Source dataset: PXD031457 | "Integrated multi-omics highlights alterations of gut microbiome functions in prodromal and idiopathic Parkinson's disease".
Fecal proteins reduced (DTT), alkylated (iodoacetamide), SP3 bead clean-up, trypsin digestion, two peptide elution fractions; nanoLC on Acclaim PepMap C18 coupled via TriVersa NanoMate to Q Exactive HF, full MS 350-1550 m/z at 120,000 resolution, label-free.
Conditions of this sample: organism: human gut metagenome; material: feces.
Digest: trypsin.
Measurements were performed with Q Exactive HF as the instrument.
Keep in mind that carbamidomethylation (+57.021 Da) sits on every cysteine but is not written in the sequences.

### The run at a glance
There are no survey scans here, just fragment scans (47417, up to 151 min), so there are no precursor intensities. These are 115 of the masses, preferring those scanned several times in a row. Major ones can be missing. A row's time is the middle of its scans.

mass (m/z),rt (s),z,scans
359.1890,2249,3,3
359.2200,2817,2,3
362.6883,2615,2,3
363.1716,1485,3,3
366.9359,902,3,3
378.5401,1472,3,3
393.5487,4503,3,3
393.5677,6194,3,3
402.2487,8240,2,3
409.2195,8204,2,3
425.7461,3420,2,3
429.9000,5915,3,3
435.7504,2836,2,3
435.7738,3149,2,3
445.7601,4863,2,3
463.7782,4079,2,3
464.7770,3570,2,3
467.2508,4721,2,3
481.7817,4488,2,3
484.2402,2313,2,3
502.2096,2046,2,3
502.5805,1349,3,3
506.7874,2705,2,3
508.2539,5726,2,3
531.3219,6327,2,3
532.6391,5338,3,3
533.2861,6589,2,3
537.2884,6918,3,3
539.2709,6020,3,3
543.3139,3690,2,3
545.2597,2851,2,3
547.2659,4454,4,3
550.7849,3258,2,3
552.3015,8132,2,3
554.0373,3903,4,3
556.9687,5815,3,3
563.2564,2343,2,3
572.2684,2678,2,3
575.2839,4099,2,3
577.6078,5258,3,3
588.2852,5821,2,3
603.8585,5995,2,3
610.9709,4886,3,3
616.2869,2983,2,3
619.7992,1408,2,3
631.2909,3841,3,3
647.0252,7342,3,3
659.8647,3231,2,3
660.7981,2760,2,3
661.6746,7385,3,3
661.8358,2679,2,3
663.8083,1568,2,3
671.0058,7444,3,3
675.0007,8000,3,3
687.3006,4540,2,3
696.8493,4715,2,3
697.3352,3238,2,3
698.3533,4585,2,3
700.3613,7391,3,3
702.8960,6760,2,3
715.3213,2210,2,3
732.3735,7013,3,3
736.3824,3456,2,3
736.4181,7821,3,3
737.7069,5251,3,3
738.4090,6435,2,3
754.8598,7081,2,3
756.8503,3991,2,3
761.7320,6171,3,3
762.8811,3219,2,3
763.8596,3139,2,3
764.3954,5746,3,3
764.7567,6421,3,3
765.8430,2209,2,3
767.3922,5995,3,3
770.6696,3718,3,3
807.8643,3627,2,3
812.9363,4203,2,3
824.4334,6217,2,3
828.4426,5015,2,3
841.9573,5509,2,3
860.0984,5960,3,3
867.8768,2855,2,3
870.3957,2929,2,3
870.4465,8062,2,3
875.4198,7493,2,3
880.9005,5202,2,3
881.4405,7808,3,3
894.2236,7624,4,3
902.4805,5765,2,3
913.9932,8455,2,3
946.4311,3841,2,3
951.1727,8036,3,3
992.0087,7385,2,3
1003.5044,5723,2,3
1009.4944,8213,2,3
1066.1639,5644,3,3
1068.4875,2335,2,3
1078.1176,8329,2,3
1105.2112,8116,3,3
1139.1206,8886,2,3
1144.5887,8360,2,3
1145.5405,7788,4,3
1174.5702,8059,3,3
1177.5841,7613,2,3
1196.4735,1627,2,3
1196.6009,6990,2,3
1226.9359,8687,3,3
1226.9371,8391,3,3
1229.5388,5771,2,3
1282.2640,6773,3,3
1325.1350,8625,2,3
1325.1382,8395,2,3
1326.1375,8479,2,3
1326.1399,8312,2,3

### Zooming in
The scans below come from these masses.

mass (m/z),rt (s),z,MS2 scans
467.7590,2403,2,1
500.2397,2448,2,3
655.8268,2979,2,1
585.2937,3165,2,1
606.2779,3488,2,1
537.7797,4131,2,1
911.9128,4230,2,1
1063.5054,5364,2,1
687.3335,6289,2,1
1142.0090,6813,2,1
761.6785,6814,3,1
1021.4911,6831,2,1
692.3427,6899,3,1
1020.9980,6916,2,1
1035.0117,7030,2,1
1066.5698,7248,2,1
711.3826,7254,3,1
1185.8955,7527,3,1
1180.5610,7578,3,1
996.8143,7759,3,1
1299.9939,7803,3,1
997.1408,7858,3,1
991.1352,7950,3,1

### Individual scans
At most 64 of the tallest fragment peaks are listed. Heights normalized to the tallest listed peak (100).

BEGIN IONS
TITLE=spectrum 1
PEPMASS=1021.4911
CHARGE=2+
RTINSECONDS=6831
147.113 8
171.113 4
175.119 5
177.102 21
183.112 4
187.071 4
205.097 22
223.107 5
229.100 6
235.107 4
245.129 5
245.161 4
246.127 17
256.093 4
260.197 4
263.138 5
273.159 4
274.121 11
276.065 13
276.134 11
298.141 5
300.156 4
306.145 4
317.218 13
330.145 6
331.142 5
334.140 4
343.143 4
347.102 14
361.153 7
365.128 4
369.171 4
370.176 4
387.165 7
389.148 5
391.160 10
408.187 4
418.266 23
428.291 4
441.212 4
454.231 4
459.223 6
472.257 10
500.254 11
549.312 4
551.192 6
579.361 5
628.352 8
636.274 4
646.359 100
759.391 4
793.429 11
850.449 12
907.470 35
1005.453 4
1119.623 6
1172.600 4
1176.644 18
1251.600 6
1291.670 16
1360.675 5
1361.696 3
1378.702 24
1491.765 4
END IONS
Annotation: y1 147.113, internal-LG 171.113, a2 177.102, internal-AD 187.071, b2 205.097, internal-PM 229.100, internal-FP 245.129, internal-CL-CO 246.127, y2 260.197, internal-CL 274.121, internal-DC 276.065, b3 276.134, y3 317.218, internal-PMT 330.145, internal-FAD 334.140, internal-CLS-H2O 343.143, internal-ADC 347.102, internal-CLS 361.153, internal-DCL 389.148, b4 391.160, y4 418.266, internal-PMTGL 500.254, y5 549.312, b5 551.192, y6-H2O 628.352, y6 646.359, y7 793.429, y8 850.449, y9 907.470, y11 1119.623, y12 1176.644, y13 1291.670, y14 1378.702
Match: GFADCLSN[Deamidated]GVLGGFPMTGLK
Probability correct: 0.99
Also possible: none

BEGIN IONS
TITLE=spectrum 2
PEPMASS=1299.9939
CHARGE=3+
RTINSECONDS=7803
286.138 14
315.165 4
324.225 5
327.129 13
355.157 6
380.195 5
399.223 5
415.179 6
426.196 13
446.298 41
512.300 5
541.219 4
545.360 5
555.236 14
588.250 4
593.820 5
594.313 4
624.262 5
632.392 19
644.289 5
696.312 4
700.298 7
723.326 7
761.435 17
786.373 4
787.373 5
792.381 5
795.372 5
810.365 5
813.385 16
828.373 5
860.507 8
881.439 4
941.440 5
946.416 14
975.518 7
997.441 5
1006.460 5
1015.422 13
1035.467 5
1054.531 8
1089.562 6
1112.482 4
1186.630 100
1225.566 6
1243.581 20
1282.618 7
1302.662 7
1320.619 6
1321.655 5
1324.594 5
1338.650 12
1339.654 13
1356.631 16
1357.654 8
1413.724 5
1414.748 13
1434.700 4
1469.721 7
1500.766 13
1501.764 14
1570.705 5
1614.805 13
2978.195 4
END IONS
Annotation: internal-IGD 286.138, internal-LNS 315.165, internal-PLI 324.225, internal-PND 327.129, internal-LIDG 399.223, internal-DGIE 415.179, internal-PNDV 426.196, y4 446.298, y5 545.360, internal-PNDVE 555.236, b7 588.250, y11 2+ 593.820, y6 632.392, y7 761.435, b10-H2O 813.385, y8 860.507, b11 946.416, y9 975.518, b12-H2O 1015.422, y10 1089.562, b13-H2O 1112.482, y11 1186.630, b14-H2O 1225.566, b14 1243.581, b15-H2O 1338.650, b15-H2O isotope 1339.654, b15 1356.631, y13 1413.724, b16 1469.721, y14 1500.766, y14 isotope 1501.764, y15 1614.805
Match: GTGSIGDGSVDSPLILIDGIEGDLNSLNPNDVESVSVLK as its M+2 isotope
Probability correct: 0.85
Also possible: none

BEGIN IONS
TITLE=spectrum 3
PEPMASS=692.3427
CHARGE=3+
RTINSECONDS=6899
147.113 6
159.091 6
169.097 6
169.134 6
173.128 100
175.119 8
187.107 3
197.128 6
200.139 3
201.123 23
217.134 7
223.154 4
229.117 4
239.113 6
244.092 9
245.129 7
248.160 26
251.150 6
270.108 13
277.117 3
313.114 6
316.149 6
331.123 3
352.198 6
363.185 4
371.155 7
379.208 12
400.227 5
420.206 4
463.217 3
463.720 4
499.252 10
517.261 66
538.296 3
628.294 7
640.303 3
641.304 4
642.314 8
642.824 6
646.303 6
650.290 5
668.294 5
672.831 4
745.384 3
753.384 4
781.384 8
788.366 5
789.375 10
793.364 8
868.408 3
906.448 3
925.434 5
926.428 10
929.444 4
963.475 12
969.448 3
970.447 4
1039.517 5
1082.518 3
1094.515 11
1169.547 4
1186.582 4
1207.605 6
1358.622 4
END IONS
Annotation: y1 147.113, internal-SV-H2O 169.097, a2 173.128, internal-SV 187.107, b2 201.123, internal-LM-CO 217.134, internal-HL-CO 223.154, internal-LD 229.117, internal-TH 239.113, internal-DQ 244.092, internal-LM 245.129, y2 248.160, internal-HL 251.150, internal-PGD 270.108, internal-FE 277.117, internal-DQS-H2O 313.114, b3 316.149, internal-DQS 331.123, internal-THL 352.198, y3 363.185, internal-PGDT 371.155, y4 420.206, y5-H2O 499.252, y5 517.261, y6-H2O 628.294, y6 646.303, y12 2+ 672.831, y7 793.364, b8 868.408, y8 906.448, y17-NH3 2+ 929.444, y9 963.475, y10 1094.515, b11 1169.547, y11 1207.605
Match: SLDQSVTHLMGLFEPGDTK
Probability correct: 0.99
Also possible: none

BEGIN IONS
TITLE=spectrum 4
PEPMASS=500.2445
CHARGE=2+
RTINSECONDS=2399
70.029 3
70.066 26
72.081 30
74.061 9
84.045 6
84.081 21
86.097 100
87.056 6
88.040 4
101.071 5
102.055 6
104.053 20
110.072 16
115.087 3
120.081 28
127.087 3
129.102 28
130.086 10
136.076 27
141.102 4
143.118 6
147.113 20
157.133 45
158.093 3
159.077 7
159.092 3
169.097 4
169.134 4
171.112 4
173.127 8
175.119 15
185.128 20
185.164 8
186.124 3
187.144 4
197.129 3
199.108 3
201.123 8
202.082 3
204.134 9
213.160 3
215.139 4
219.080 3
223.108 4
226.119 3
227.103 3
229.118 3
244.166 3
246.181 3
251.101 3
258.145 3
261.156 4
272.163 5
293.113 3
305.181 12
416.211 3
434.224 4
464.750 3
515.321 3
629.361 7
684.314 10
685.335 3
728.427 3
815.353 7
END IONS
Annotation: immonium T 74.061, immonium E-H2O 84.045, immonium K-NH3 84.081, immonium L/I 86.097, immonium E 102.055, immonium M 104.053, y1-H2O 129.102, y1-NH3 130.086, immonium Y 136.076, y1 147.113, a2 157.133, internal-TG 159.077, b2 185.128, y2-H2O 186.124, y2 204.134, internal-MS 219.080, internal-SY-CO 223.108, internal-SY 251.101, internal-YE 293.113, y3 305.181, y4-H2O 416.211, y4 434.224, y6 684.314, y7 815.353
Match: ALMSYETGK
Probability correct: 0.99
Also possible: none

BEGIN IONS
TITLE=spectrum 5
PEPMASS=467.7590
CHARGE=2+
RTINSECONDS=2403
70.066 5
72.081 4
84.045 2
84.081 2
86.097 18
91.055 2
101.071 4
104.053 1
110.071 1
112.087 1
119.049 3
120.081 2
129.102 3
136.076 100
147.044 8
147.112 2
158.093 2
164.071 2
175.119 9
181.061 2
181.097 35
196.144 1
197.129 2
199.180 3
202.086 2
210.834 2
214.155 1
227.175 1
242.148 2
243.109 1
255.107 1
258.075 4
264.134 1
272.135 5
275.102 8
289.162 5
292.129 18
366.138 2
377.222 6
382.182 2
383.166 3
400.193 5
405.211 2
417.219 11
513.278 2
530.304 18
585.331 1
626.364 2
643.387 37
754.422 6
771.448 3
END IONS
Annotation: immonium Q-NH3 84.045, immonium L/I 86.097, immonium Q 101.071, immonium R-NH3 112.087, immonium Y 136.076, y1-NH3 158.093, y1 175.119, internal-LI-CO 199.180, internal-QL-CO 214.155, internal-LI 227.175, internal-QL 242.148, internal-QN 243.109, a2 264.134, y2-NH3 272.135, b2-NH3 275.102, y2 289.162, b2 292.129, a3 377.222, y3-NH3 400.193, b3 405.211, y3 417.219, y4-NH3 513.278, y4 530.304, y5-NH3 626.364, y5 643.387, y6-NH3 754.422, y6 771.448
Match: YQLIQNR
Probability correct: 0.99
Also possible: none

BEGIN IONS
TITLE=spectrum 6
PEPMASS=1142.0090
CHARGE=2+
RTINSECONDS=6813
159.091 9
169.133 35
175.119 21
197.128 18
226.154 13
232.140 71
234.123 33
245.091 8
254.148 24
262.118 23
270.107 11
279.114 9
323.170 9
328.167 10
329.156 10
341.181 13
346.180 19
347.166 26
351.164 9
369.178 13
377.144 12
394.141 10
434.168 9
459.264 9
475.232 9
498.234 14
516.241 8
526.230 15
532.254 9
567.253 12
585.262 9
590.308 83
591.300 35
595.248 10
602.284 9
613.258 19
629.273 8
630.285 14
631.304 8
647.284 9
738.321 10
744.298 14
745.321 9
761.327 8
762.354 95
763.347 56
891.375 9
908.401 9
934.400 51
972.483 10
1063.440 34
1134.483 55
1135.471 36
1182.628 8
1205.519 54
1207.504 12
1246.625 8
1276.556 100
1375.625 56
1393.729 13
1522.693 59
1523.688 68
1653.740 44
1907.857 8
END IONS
Annotation: internal-PV-CO 169.133, y1 175.119, internal-PV 197.128, y2 232.140, a2 234.123, b2-NH3 245.091, internal-GPV 254.148, b2 262.118, internal-DGP 270.107, internal-MF 279.114, internal-PVM 328.167, y3-NH3 329.156, y3 346.180, internal-DGPV 369.178, b3 377.144, b4 434.168, y4 459.264, y5 590.308, b6-NH3 613.258, b6 630.285, b7-NH3 744.298, y7-NH3 745.321, b7 761.327, y7 762.354, b8-NH3 891.375, b8 908.401, y9 934.400, y10 1063.440, y11 1134.483, y12 1205.519, y13 1276.556, y14 1375.625, y15 1522.693, y15 isotope 1523.688, y16 1653.740
Match: NFDGPVMFVAAAEGDGDMINGR
Probability correct: 0.99
Also possible: none

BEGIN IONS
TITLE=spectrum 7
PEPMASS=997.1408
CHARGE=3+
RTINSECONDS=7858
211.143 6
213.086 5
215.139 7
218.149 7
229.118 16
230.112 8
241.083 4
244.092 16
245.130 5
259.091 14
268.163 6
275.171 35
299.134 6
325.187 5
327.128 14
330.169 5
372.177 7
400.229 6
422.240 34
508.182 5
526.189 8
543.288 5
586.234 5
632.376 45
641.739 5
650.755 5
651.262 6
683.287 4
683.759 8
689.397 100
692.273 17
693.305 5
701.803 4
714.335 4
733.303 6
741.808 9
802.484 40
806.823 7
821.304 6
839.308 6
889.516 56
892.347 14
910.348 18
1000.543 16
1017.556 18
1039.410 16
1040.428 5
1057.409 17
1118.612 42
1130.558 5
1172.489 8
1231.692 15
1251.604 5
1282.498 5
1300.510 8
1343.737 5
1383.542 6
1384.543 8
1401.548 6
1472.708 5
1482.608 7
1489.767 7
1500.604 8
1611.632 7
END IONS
Annotation: internal-PL 211.143, internal-LT 215.139, y2 218.149, internal-VE 229.118, internal-TQ 230.112, internal-EE-H2O 241.083, internal-NE 244.092, internal-EE 259.091, y5 2+ 268.163, y3 275.171, internal-EEL 372.177, y4 422.240, b5-H2O 508.182, b5 526.189, b11 2+ 586.234, y6 632.376, b12 2+ 650.755, b12 2+ isotope 651.262, y7 689.397, b7-H2O 692.273, b14-H2O 2+ 741.808, y8 802.484, b15-NH3 2+ 806.823, b8-H2O 821.304, b8 839.308, y9 889.516, b9-H2O 892.347, b9 910.348, y10-NH3 1000.543, y10 1017.556, b10-H2O 1039.410, b10 1057.409, y11 1118.612, y12 1231.692, b12-H2O 1282.498, b12 1300.510, y13-NH3 1343.737, b13-H2O 1383.542, b13-NH3 1384.543, b13 1401.548, b14-H2O 1482.608, y14 1489.767, b14 1500.604, b15-H2O 1611.632
Match: EN[Deamidated]GHSPSEAFNETVEELTQSLGPLFGAK
Probability correct: 0.75
Also possible: none

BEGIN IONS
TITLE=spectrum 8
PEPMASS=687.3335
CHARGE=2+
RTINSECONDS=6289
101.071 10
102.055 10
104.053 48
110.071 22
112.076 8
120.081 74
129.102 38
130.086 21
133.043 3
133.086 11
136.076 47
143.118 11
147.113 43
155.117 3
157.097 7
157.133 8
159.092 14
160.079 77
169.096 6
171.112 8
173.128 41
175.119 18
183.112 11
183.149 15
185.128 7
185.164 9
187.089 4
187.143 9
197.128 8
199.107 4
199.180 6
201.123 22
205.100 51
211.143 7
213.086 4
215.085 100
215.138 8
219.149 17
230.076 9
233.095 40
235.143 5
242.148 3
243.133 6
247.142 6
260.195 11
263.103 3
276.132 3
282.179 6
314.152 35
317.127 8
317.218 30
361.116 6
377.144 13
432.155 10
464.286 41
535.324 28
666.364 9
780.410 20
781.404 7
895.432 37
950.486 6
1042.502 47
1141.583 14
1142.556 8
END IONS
Annotation: immonium M 104.053, immonium F 120.081, y1-H2O 129.102, y1-NH3 130.086, internal-GL-CO 143.118, y1 147.113, internal-GL 171.112, internal-TV-CO 173.128, internal-TV-H2O 183.112, internal-TV 201.123, a2 205.100, b2-H2O 215.085, internal-VF-CO 219.149, internal-DN 230.076, b2 233.095, internal-VF 247.142, y2 260.195, internal-FD 263.103, internal-AFG 276.132, b3-H2O 314.152, internal-NMA 317.127, y3 317.218, internal-DNM 361.116, internal-FDN 377.144, internal-DNMA 432.155, y4 464.286, y5 535.324, y6 666.364, y7 780.410, y8 895.432, y9 1042.502
Match: MTVFDNMAFGLK
Probability correct: 0.99
Also possible: none

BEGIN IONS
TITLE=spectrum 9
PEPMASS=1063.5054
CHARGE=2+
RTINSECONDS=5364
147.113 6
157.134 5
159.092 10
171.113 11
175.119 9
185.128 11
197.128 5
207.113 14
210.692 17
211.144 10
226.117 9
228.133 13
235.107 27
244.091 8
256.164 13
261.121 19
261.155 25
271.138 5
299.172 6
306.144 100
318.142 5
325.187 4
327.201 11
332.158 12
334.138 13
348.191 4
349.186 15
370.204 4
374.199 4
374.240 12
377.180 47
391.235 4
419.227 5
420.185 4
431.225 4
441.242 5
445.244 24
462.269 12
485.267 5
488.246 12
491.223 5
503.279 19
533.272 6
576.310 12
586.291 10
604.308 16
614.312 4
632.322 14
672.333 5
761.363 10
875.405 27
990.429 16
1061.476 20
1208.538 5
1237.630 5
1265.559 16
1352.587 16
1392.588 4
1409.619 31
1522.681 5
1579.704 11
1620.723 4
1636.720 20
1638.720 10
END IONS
Annotation: y1 147.113, internal-AL-CO 157.134, internal-LG 171.113, internal-AL 185.128, internal-AY-CO 207.113, internal-LN 228.133, internal-AY 235.107, internal-NE 244.091, y2 261.155, internal-ALGG 299.172, b3 306.144, internal-FAD 334.138, internal-YAL 348.191, a4 349.186, y3 374.240, b4 377.180, internal-AYAL 419.227, y4-H2O 485.267, y4 503.279, a7 576.310, b7-H2O 586.291, b7 604.308, y5-H2O 614.312, y5 632.322, y6 761.363, y7 875.405, y8 990.429, y9 1061.476, y10 1208.538, y11 1265.559, y12 1352.587, y13-NH3 1392.588, y13 1409.619, y14 1522.681, y15 1579.704, y16 1636.720
Match: AAYALGGLGSGFADNEEELNK
Probability correct: 0.99
Also possible: none

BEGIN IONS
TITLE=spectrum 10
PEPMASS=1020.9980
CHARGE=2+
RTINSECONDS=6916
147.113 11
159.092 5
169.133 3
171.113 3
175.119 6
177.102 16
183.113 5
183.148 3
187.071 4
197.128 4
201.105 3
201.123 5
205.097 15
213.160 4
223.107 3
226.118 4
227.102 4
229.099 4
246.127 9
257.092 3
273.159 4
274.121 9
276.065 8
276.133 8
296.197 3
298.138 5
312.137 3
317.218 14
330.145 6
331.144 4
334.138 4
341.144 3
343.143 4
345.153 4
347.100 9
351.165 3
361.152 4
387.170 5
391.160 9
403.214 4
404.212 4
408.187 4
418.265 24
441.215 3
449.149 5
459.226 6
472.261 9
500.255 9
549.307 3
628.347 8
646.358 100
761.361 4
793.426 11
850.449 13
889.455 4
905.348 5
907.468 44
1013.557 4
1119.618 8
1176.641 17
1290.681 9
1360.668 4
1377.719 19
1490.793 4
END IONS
Against scan 1, this peptide measures about 0.99 Da lighter. Shared peaks include scan 1's y4, y5, y6, y7, y8, y9, y11 and y12. Shifted by that mass: scan 1's y13 to 1290.681, y14 to 1377.719.
Annotation: y1 147.113, internal-LG 171.113, a2 177.102, internal-LS-H2O 183.113, internal-AD 187.071, internal-PM-CO 201.105, internal-LS 201.123, b2 205.097, internal-VL 213.160, internal-PM 229.099, internal-CL-CO 246.127, internal-CL 274.121, internal-DC 276.065, b3 276.133, internal-PMT-H2O 312.137, y3 317.218, internal-PMT 330.145, internal-FAD 334.138, internal-CLS-H2O 343.143, internal-ADC 347.100, internal-CLS 361.152, internal-PMTG 387.170, b4 391.160, y4 418.265, internal-PMTGL 500.255, y5 549.307, y6-H2O 628.347, y6 646.358, y7 793.426, y8 850.449, y9-H2O 889.455, b9-NH3 905.348, y9 907.468, y11 1119.618, y12 1176.641, y13 1290.681, y14 1377.719, y15 1490.793
Match: GFADCLSNGVLGGFPMTGLK
Probability correct: 0.99
Also possible: none

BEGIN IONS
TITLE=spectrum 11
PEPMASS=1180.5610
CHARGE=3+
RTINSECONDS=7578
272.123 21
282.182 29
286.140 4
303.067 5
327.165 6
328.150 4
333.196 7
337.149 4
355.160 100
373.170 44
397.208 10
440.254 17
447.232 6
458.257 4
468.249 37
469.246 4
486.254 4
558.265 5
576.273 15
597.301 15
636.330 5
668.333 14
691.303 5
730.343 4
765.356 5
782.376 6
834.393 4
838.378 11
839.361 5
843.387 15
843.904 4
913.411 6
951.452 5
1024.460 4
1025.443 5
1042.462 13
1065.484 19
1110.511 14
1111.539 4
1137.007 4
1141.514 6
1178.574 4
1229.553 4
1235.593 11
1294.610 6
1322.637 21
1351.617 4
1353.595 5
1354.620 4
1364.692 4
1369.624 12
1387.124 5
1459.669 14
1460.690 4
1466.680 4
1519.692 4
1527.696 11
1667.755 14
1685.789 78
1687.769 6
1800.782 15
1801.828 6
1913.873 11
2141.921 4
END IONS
Annotation: b3 272.123, internal-IPA 282.182, y2 333.196, y5-H2O 2+ 337.149, b4-H2O 355.160, b4 373.170, y3 447.232, a5 458.257, b5-H2O 468.249, b5 486.254, y4-H2O 558.265, y4 576.273, internal-PALWE 597.301, b7-H2O 636.330, internal-PALWEA 668.333, y5 691.303, y12 2+ 730.343, y14-H2O 2+ 834.393, y6 838.378, y14 2+ 843.387, y7 951.452, y8 1065.484, y19 2+ 1137.007, y9 1178.574, y21 2+ 1229.553, y10 1235.593, y11 1322.637, y23 2+ 1387.124, y12 1459.669, b14 1527.696, y14-H2O 1667.755, y14 1685.789, y15 1800.782, y16 1913.873
Match: DVGTIPALWEANMEVLDPEHSGINLFDENWK
Probability correct: 0.99
Also possible: none

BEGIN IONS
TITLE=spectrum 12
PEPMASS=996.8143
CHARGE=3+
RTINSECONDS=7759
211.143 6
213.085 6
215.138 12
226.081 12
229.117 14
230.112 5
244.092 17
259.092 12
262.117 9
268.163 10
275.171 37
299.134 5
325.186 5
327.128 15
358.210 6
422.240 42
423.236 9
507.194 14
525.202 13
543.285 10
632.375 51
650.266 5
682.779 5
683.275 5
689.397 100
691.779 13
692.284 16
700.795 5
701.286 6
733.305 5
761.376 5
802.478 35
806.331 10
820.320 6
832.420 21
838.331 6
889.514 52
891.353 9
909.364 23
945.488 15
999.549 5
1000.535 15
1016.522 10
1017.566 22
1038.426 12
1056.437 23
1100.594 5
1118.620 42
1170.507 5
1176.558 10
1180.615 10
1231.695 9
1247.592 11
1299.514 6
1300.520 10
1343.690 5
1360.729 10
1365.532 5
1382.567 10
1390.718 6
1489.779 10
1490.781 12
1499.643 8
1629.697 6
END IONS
Annotation: internal-PL 211.143, internal-LT 215.138, b2-H2O 226.081, internal-VE 229.117, internal-TQ 230.112, b2 244.092, internal-EE 259.092, internal-FN 262.117, y5 2+ 268.163, y3 275.171, internal-PLF 358.210, y4 422.240, b5-H2O 507.194, b5 525.202, y6 632.375, b12 2+ 650.266, y7 689.397, b13-H2O 2+ 691.779, b13-NH3 2+ 692.284, b13 2+ 700.795, y8 802.478, b15-NH3 2+ 806.331, b8-H2O 820.320, b8 838.331, y9 889.514, b9-H2O 891.353, b9 909.364, y10-H2O 999.549, y10-NH3 1000.535, y10 1017.566, b10-H2O 1038.426, b10 1056.437, y11-H2O 1100.594, y11 1118.620, b22-NH3 2+ 1170.507, y12 1231.695, b12 1299.514, y13 1360.729, b13-H2O 1382.567, y14 1489.779, y14 isotope 1490.781, b14 1499.643
Match: ENGHSPSEAFNETVEELTQSLGPLFGAK
Probability correct: 0.99
Also possible: none

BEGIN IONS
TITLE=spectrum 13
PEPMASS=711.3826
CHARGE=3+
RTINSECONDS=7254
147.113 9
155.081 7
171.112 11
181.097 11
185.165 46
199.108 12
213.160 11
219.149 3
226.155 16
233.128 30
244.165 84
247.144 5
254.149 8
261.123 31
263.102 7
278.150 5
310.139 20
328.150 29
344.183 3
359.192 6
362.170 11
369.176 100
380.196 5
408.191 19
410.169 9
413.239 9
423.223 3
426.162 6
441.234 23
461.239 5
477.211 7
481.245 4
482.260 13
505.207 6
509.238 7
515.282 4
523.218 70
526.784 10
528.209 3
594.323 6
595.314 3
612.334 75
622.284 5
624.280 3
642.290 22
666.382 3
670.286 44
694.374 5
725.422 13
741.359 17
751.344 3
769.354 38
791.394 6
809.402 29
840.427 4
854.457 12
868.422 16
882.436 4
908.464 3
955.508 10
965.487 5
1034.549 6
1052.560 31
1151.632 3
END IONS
Annotation: y1 147.113, a2 185.165, b2 213.160, y2-H2O 226.155, y2 244.165, internal-PGV 254.149, internal-PTE-H2O 310.139, internal-PTE 328.150, internal-TEL 344.183, y3 359.192, internal-DFV 362.170, internal-PGVD 369.176, internal-PYF 408.191, internal-FDF 410.169, internal-YFD 426.162, y4-NH3 441.234, internal-DFVV 461.239, internal-FDFV 509.238, y5 515.282, internal-PYFD 523.218, y10 2+ 526.784, y6-H2O 594.323, y6 612.334, internal-PYFDF 670.286, y7 725.422, internal-PYFDFV 769.354, y8 854.457, b7 882.436, y9 955.508, y10-H2O 1034.549, y10 1052.560, y11 1151.632
Match: VIPYFDFVVPTELPGVDPK
Probability correct: 0.99
Also possible: none

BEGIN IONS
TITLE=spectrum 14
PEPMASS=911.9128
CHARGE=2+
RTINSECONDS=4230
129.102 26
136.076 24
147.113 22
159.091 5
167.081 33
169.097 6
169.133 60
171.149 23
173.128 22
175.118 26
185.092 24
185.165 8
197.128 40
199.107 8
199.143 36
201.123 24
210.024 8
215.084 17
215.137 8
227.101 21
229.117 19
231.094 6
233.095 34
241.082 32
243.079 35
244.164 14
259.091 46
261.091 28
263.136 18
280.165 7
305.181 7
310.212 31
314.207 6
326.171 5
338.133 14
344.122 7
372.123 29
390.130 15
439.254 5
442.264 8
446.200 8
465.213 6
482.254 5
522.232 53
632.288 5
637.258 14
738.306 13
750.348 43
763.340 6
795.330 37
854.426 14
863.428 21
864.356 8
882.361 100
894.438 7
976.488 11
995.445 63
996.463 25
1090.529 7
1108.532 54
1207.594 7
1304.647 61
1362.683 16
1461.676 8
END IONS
Annotation: y1-H2O 129.102, y1 147.113, internal-PV-CO 169.133, internal-LS-CO 173.128, internal-PV 197.128, internal-EP-CO 199.107, internal-LS 201.123, internal-EP 227.101, a2 233.095, internal-EE-H2O 241.082, b2-H2O 243.079, internal-EE 259.091, b2 261.091, y3 305.181, internal-PVL 310.212, internal-LLS 314.207, internal-EPV 326.171, b3-H2O 372.123, b3 390.130, internal-EPVL 439.254, y4 465.213, y5 522.232, y6 637.258, y7 738.306, y8 795.330, y9-H2O 864.356, y9 882.361, y10 995.445, y11-H2O 1090.529, y11 1108.532, y12 1207.594, y13 1304.647
Match: EMEEPVLLSGTDGCGTK
Probability correct: 0.99
Also possible: none

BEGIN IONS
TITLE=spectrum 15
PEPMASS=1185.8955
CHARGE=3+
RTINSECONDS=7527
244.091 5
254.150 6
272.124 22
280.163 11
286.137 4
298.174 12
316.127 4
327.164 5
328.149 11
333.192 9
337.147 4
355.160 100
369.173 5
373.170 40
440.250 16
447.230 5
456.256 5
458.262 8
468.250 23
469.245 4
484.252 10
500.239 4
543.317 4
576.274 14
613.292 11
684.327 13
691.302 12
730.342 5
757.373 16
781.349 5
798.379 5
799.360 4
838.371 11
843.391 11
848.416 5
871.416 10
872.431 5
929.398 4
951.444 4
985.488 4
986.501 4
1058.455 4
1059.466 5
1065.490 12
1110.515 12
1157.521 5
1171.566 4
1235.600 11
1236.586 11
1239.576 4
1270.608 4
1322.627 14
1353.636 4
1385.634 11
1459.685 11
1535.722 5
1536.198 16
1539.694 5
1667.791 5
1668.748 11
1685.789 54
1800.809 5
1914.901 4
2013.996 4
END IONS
Against scan 11, the neutral mass is about 16.00 Da heavier. Shared peaks include that scan's y8, y10, y11, y12, y12 2+, y14, y14 2+ and y15.
Annotation: internal-EN 244.091, b3 272.124, internal-WE 316.127, y2 333.192, y5-H2O 2+ 337.147, b4-H2O 355.160, b4 373.170, y3 447.230, b5-H2O 468.250, y4 576.274, y5 691.302, y12 2+ 730.342, y6 838.371, y14 2+ 843.391, y7 951.444, y8 1065.490, y10 1235.600, y11 1322.627, y12 1459.685, y26 2+ 1535.722, y14-H2O 1667.791, y14-NH3 1668.748, y14 1685.789, y15 1800.809
Match: DVGTIPALWEANM[Oxidation]EVLDPEHSGINLFDENWK
Probability correct: 0.98
Also possible: none

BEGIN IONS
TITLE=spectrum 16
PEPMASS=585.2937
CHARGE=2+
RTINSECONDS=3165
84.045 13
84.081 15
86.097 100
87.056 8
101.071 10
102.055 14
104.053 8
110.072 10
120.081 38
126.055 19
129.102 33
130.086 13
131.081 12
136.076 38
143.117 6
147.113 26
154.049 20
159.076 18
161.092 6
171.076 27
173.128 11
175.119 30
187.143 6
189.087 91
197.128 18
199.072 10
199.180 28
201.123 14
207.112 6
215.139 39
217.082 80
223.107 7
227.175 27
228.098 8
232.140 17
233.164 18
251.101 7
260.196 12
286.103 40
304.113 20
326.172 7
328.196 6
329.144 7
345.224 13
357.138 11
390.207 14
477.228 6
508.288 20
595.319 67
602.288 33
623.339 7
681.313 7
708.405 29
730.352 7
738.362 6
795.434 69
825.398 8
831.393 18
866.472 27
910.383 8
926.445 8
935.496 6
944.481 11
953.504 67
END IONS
Annotation: immonium E-H2O 84.045, immonium L/I 86.097, immonium E 102.055, internal-GT-CO 131.081, immonium Y 136.076, internal-GT 159.076, internal-LS-CO 173.128, y1 175.119, internal-TL-CO 187.143, a2 189.087, internal-TL-H2O 197.128, b2-H2O 199.072, internal-LS 201.123, internal-TL 215.139, b2 217.082, internal-SY-CO 223.107, y2 232.140, internal-SY 251.101, b3-H2O 286.103, b3 304.113, y3-NH3 328.196, y3 345.224, y4 508.288, y5 595.319, y6 708.405, y8 866.472, y9-H2O 935.496, y9 953.504
Match: SESGTLSYIGR
Probability correct: 0.99
Also possible: none
Probable second peptide in the scan: LLLTQPDASGR/2 at m/z 585.83, with b2 227.175, y4 390.207, y6 602.288, y7 730.352, y8 831.393, y9 944.481

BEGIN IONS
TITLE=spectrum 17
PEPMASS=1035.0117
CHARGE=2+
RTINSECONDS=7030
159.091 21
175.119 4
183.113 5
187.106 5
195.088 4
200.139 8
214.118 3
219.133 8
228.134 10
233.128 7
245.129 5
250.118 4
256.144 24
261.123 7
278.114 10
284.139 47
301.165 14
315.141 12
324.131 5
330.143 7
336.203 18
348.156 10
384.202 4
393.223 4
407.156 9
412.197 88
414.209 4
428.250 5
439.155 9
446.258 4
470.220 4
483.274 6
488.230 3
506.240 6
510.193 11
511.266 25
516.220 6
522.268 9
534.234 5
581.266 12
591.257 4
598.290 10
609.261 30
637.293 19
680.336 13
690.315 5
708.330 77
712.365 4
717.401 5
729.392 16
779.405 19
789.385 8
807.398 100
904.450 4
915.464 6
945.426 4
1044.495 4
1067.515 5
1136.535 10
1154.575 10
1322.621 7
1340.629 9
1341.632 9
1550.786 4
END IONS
Annotation: immonium W 159.091, internal-VS 187.106, internal-HG 195.088, internal-QV-CO 200.139, y2 219.133, internal-QV 228.134, internal-PY-CO 233.128, internal-WP-CO 256.144, internal-PY 261.123, internal-WP 284.139, internal-HGE 324.131, internal-PYS-H2O 330.143, b3 336.203, internal-PYS 348.156, b4 393.223, internal-PWQ 412.197, y4-H2O 428.250, internal-HGED 439.155, y4 446.258, internal-WPW 470.220, internal-PWQV 511.266, b5 522.268, internal-PYSW 534.234, b6 637.293, a7 680.336, b7-H2O 690.315, b7 708.330, y6-NH3 712.365, y6 729.392, a8 779.405, b8-H2O 789.385, b8 807.398, b9 904.450, y7 915.464, b10 1067.515, b11-H2O 1136.535, b12-H2O 1322.621, b12 1340.629, b12 isotope 1341.632
Match: VVHGEDAVPYSWPWQVSL
Probability correct: 0.99
Also possible: none

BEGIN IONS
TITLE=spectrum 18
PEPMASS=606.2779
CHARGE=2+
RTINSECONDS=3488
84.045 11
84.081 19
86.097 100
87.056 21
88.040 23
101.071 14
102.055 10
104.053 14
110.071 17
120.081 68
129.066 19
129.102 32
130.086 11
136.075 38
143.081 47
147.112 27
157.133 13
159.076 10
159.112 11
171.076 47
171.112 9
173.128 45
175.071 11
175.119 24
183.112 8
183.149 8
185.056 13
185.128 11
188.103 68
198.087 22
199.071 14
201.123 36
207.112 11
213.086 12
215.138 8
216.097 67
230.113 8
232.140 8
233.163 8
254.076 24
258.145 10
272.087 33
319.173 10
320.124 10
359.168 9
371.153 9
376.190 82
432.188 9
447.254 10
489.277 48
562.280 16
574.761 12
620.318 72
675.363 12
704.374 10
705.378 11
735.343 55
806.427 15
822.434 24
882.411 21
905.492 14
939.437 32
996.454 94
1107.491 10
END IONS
Annotation: immonium L/I 86.097, a1 87.056, immonium D 88.040, immonium M 104.053, immonium F 120.081, internal-TG 159.076, internal-IG 171.112, y1 175.119, a2 188.103, b2-H2O 198.087, b2-NH3 199.071, b2 216.097, y2 232.140, internal-IGS 258.145, y3 319.173, internal-GFD 320.124, y4-NH3 359.168, y4 376.190, y5 489.277, y6 620.318, y7 735.343, y8 882.411, y9 939.437, y10 996.454
Match: NTGGFDMIGSGR
Probability correct: 0.99
Also possible: none

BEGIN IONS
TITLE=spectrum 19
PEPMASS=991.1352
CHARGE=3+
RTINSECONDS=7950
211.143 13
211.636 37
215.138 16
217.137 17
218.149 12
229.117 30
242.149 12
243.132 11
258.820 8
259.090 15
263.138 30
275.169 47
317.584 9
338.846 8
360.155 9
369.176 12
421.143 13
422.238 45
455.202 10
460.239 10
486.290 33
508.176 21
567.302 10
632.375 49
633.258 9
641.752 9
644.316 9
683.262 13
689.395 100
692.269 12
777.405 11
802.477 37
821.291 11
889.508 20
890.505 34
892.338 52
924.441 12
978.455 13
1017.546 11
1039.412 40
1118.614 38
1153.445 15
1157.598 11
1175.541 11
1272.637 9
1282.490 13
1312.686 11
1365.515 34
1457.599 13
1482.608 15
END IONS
Compared with scan 12, the neutral mass is about 17.04 Da lighter. Shared peaks include that scan's y3, y4, y6, y7, y8, y9 and y11. Shifted by that mass, divided by the ion's charge: that scan's b5 to 508.176, b9 to 892.338, b10 to 1039.412, b12 to 1282.490, b12 2+ to 641.752.
Annotation: internal-PL 211.143, internal-LT 215.138, y2 218.149, internal-VE 229.117, internal-EL 243.132, internal-EE 259.090, y3 275.169, b4 421.143, y4 422.238, b5 508.176, y6 632.375, b12 2+ 641.752, b13-H2O 2+ 683.262, y7 689.395, y8 802.477, y9 889.508, b9 892.338, b10 1039.412, y11 1118.614, b11 1153.445, b12 1282.490, b13-H2O 1365.515, b14 1482.608
Match: EN[Ammonia-loss]GHSPSEAFNETVEELTQSLGPLFGAK
Probability correct: 0.70
Also possible: none

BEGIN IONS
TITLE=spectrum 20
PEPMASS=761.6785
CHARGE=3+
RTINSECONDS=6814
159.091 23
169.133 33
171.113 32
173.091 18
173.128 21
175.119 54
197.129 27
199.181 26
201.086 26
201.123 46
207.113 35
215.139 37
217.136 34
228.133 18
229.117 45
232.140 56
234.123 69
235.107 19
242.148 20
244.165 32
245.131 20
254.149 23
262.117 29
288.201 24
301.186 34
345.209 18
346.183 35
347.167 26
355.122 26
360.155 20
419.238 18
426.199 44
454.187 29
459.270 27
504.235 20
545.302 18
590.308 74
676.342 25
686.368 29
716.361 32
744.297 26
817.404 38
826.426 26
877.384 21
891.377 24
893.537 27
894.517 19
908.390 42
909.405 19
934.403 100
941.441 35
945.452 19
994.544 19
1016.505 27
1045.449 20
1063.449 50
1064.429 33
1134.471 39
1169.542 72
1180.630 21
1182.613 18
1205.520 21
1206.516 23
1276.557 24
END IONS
Same neutral mass as scan 6, at another charge and at about the same time. Recurring here: scan 6's y3, y4, y5, y9, y10, y11, y12 and y13.
Annotation: y1 175.119, y2 232.140, a2 234.123, internal-VAA 242.148, internal-GPV 254.149, b2 262.117, y3 346.183, internal-DMI 360.155, y4 459.270, y5 590.308, b7-NH3 744.297, y8 877.384, b8-NH3 891.377, b8 908.390, y9 934.403, y10 1063.449, y11 1134.471, y12 1205.520, y12 isotope 1206.516, y13 1276.557
Match: NFDGPVMFVAAAEGDGDMINGR
Probability correct: 0.99
Also possible: none

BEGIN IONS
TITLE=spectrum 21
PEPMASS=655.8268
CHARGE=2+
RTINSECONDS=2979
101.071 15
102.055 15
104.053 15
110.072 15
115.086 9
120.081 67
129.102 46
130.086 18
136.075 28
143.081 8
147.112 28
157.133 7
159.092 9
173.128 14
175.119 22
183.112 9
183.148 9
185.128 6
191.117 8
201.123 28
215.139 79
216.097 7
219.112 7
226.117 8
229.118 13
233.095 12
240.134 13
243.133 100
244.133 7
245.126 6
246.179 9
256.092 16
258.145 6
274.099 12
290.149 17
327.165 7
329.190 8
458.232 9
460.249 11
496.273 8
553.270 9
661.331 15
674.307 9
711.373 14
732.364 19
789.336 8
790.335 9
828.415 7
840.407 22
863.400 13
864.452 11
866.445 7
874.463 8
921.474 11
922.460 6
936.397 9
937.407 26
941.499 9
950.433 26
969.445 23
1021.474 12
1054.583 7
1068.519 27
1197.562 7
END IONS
Annotation: immonium E 102.055, y1-H2O 129.102, y1-NH3 130.086, immonium Y 136.075, y1 147.112, a2 215.139, b2 243.133, y2 246.179, y4 496.273, y7 840.407, y8 969.445, y9 1068.519, y10 1197.562
Match: IEVEETNSYVK
Probability correct: 0.65
Also possible: LEVEETNSYVK, probability 0.35

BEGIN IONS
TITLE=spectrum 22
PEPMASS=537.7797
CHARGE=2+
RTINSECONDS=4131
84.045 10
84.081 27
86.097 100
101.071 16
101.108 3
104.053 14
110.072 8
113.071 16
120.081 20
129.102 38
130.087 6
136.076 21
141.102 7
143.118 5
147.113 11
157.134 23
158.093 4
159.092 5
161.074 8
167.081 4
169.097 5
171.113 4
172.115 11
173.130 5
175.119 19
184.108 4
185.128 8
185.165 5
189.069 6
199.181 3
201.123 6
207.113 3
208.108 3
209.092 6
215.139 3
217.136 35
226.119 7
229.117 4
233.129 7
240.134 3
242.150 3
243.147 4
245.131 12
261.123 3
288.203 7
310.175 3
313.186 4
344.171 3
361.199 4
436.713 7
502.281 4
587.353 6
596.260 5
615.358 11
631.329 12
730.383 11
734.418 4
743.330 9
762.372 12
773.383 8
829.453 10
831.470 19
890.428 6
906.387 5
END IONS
Annotation: immonium Q-NH3 84.045, immonium L/I 86.097, immonium Q 101.071, immonium M 104.053, a2 157.134, y1-NH3 158.093, immonium W 159.092, y1 175.119, b2 185.128, b3 313.186, y2-NH3 344.171, y2 361.199, y5 631.329, y6 762.372, y7 890.428
Match: ALQMGNVWR
Probability correct: 0.99
Also possible: none

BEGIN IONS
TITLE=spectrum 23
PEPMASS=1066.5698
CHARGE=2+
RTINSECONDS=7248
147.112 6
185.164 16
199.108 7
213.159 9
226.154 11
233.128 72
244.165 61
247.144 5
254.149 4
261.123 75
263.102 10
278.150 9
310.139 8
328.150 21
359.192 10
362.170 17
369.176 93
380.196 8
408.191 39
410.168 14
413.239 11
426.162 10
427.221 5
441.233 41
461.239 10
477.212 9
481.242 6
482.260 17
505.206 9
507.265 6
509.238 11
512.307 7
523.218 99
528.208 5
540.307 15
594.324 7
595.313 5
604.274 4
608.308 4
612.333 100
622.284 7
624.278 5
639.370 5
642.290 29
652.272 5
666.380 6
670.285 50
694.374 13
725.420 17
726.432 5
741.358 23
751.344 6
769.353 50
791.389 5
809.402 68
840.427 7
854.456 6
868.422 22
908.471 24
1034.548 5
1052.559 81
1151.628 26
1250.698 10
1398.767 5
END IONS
Same neutral mass as scan 13, in a different charge state and at about the same time. Recurring here: scan 13's y1, y2, y3, y6, y7, y8, y10 and y11.
Annotation: y1 147.112, a2 185.164, b2 213.159, y2-H2O 226.154, y2 244.165, internal-PGV 254.149, internal-PTE-H2O 310.139, internal-PTE 328.150, y3 359.192, internal-DFV 362.170, internal-PGVD 369.176, internal-PYF 408.191, internal-FDF 410.168, internal-YFD 426.162, internal-VPTE 427.221, y4-NH3 441.233, internal-DFVV 461.239, internal-FDFV 509.238, internal-PYFD 523.218, y6-H2O 594.324, y6-NH3 595.313, y6 612.333, internal-PYFDF 670.285, y7 725.420, internal-PYFDFV 769.353, y8 854.456, y10-H2O 1034.548, y10 1052.559, y11 1151.628, y12 1250.698
Match: VIPYFDFVVPTELPGVDPK
Probability correct: 0.99
Also possible: none

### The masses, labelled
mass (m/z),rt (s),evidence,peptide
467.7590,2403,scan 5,YQLIQNR
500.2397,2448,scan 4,ALMSYETGK
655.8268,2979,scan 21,IEVEETNSYVK (I or L uncertain)
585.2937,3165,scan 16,SESGTLSYIGR
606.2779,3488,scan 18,NTGGFDMIGSGR
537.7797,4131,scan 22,ALQMGNVWR
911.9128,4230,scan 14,EMEEPVLLSGTDGCGTK
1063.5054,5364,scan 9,AAYALGGLGSGFADNEEELNK
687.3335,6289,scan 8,MTVFDNMAFGLK
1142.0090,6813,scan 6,NFDGPVMFVAAAEGDGDMINGR
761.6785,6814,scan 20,NFDGPVMFVAAAEGDGDMINGR
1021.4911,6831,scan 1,GFADCLSN[Deamidated]GVLGGFPMTGLK
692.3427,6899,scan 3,SLDQSVTHLMGLFEPGDTK
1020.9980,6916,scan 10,GFADCLSNGVLGGFPMTGLK
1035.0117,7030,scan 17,VVHGEDAVPYSWPWQVSL
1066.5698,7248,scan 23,VIPYFDFVVPTELPGVDPK
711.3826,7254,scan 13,VIPYFDFVVPTELPGVDPK
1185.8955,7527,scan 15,DVGTIPALWEANM[Oxidation]EVLDPEHSGINLFDENWK
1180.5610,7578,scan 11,DVGTIPALWEANMEVLDPEHSGINLFDENWK
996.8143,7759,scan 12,ENGHSPSEAFNETVEELTQSLGPLFGAK
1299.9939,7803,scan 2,GTGSIGDGSVDSPLILIDGIEGDLNSLNPNDVESVSVLK as its M+2 isotope
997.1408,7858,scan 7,EN[Deamidated]GHSPSEAFNETVEELTQSLGPLFGAK (uncertain)
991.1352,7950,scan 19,EN[Ammonia-loss]GHSPSEAFNETVEELTQSLGPLFGAK (uncertain)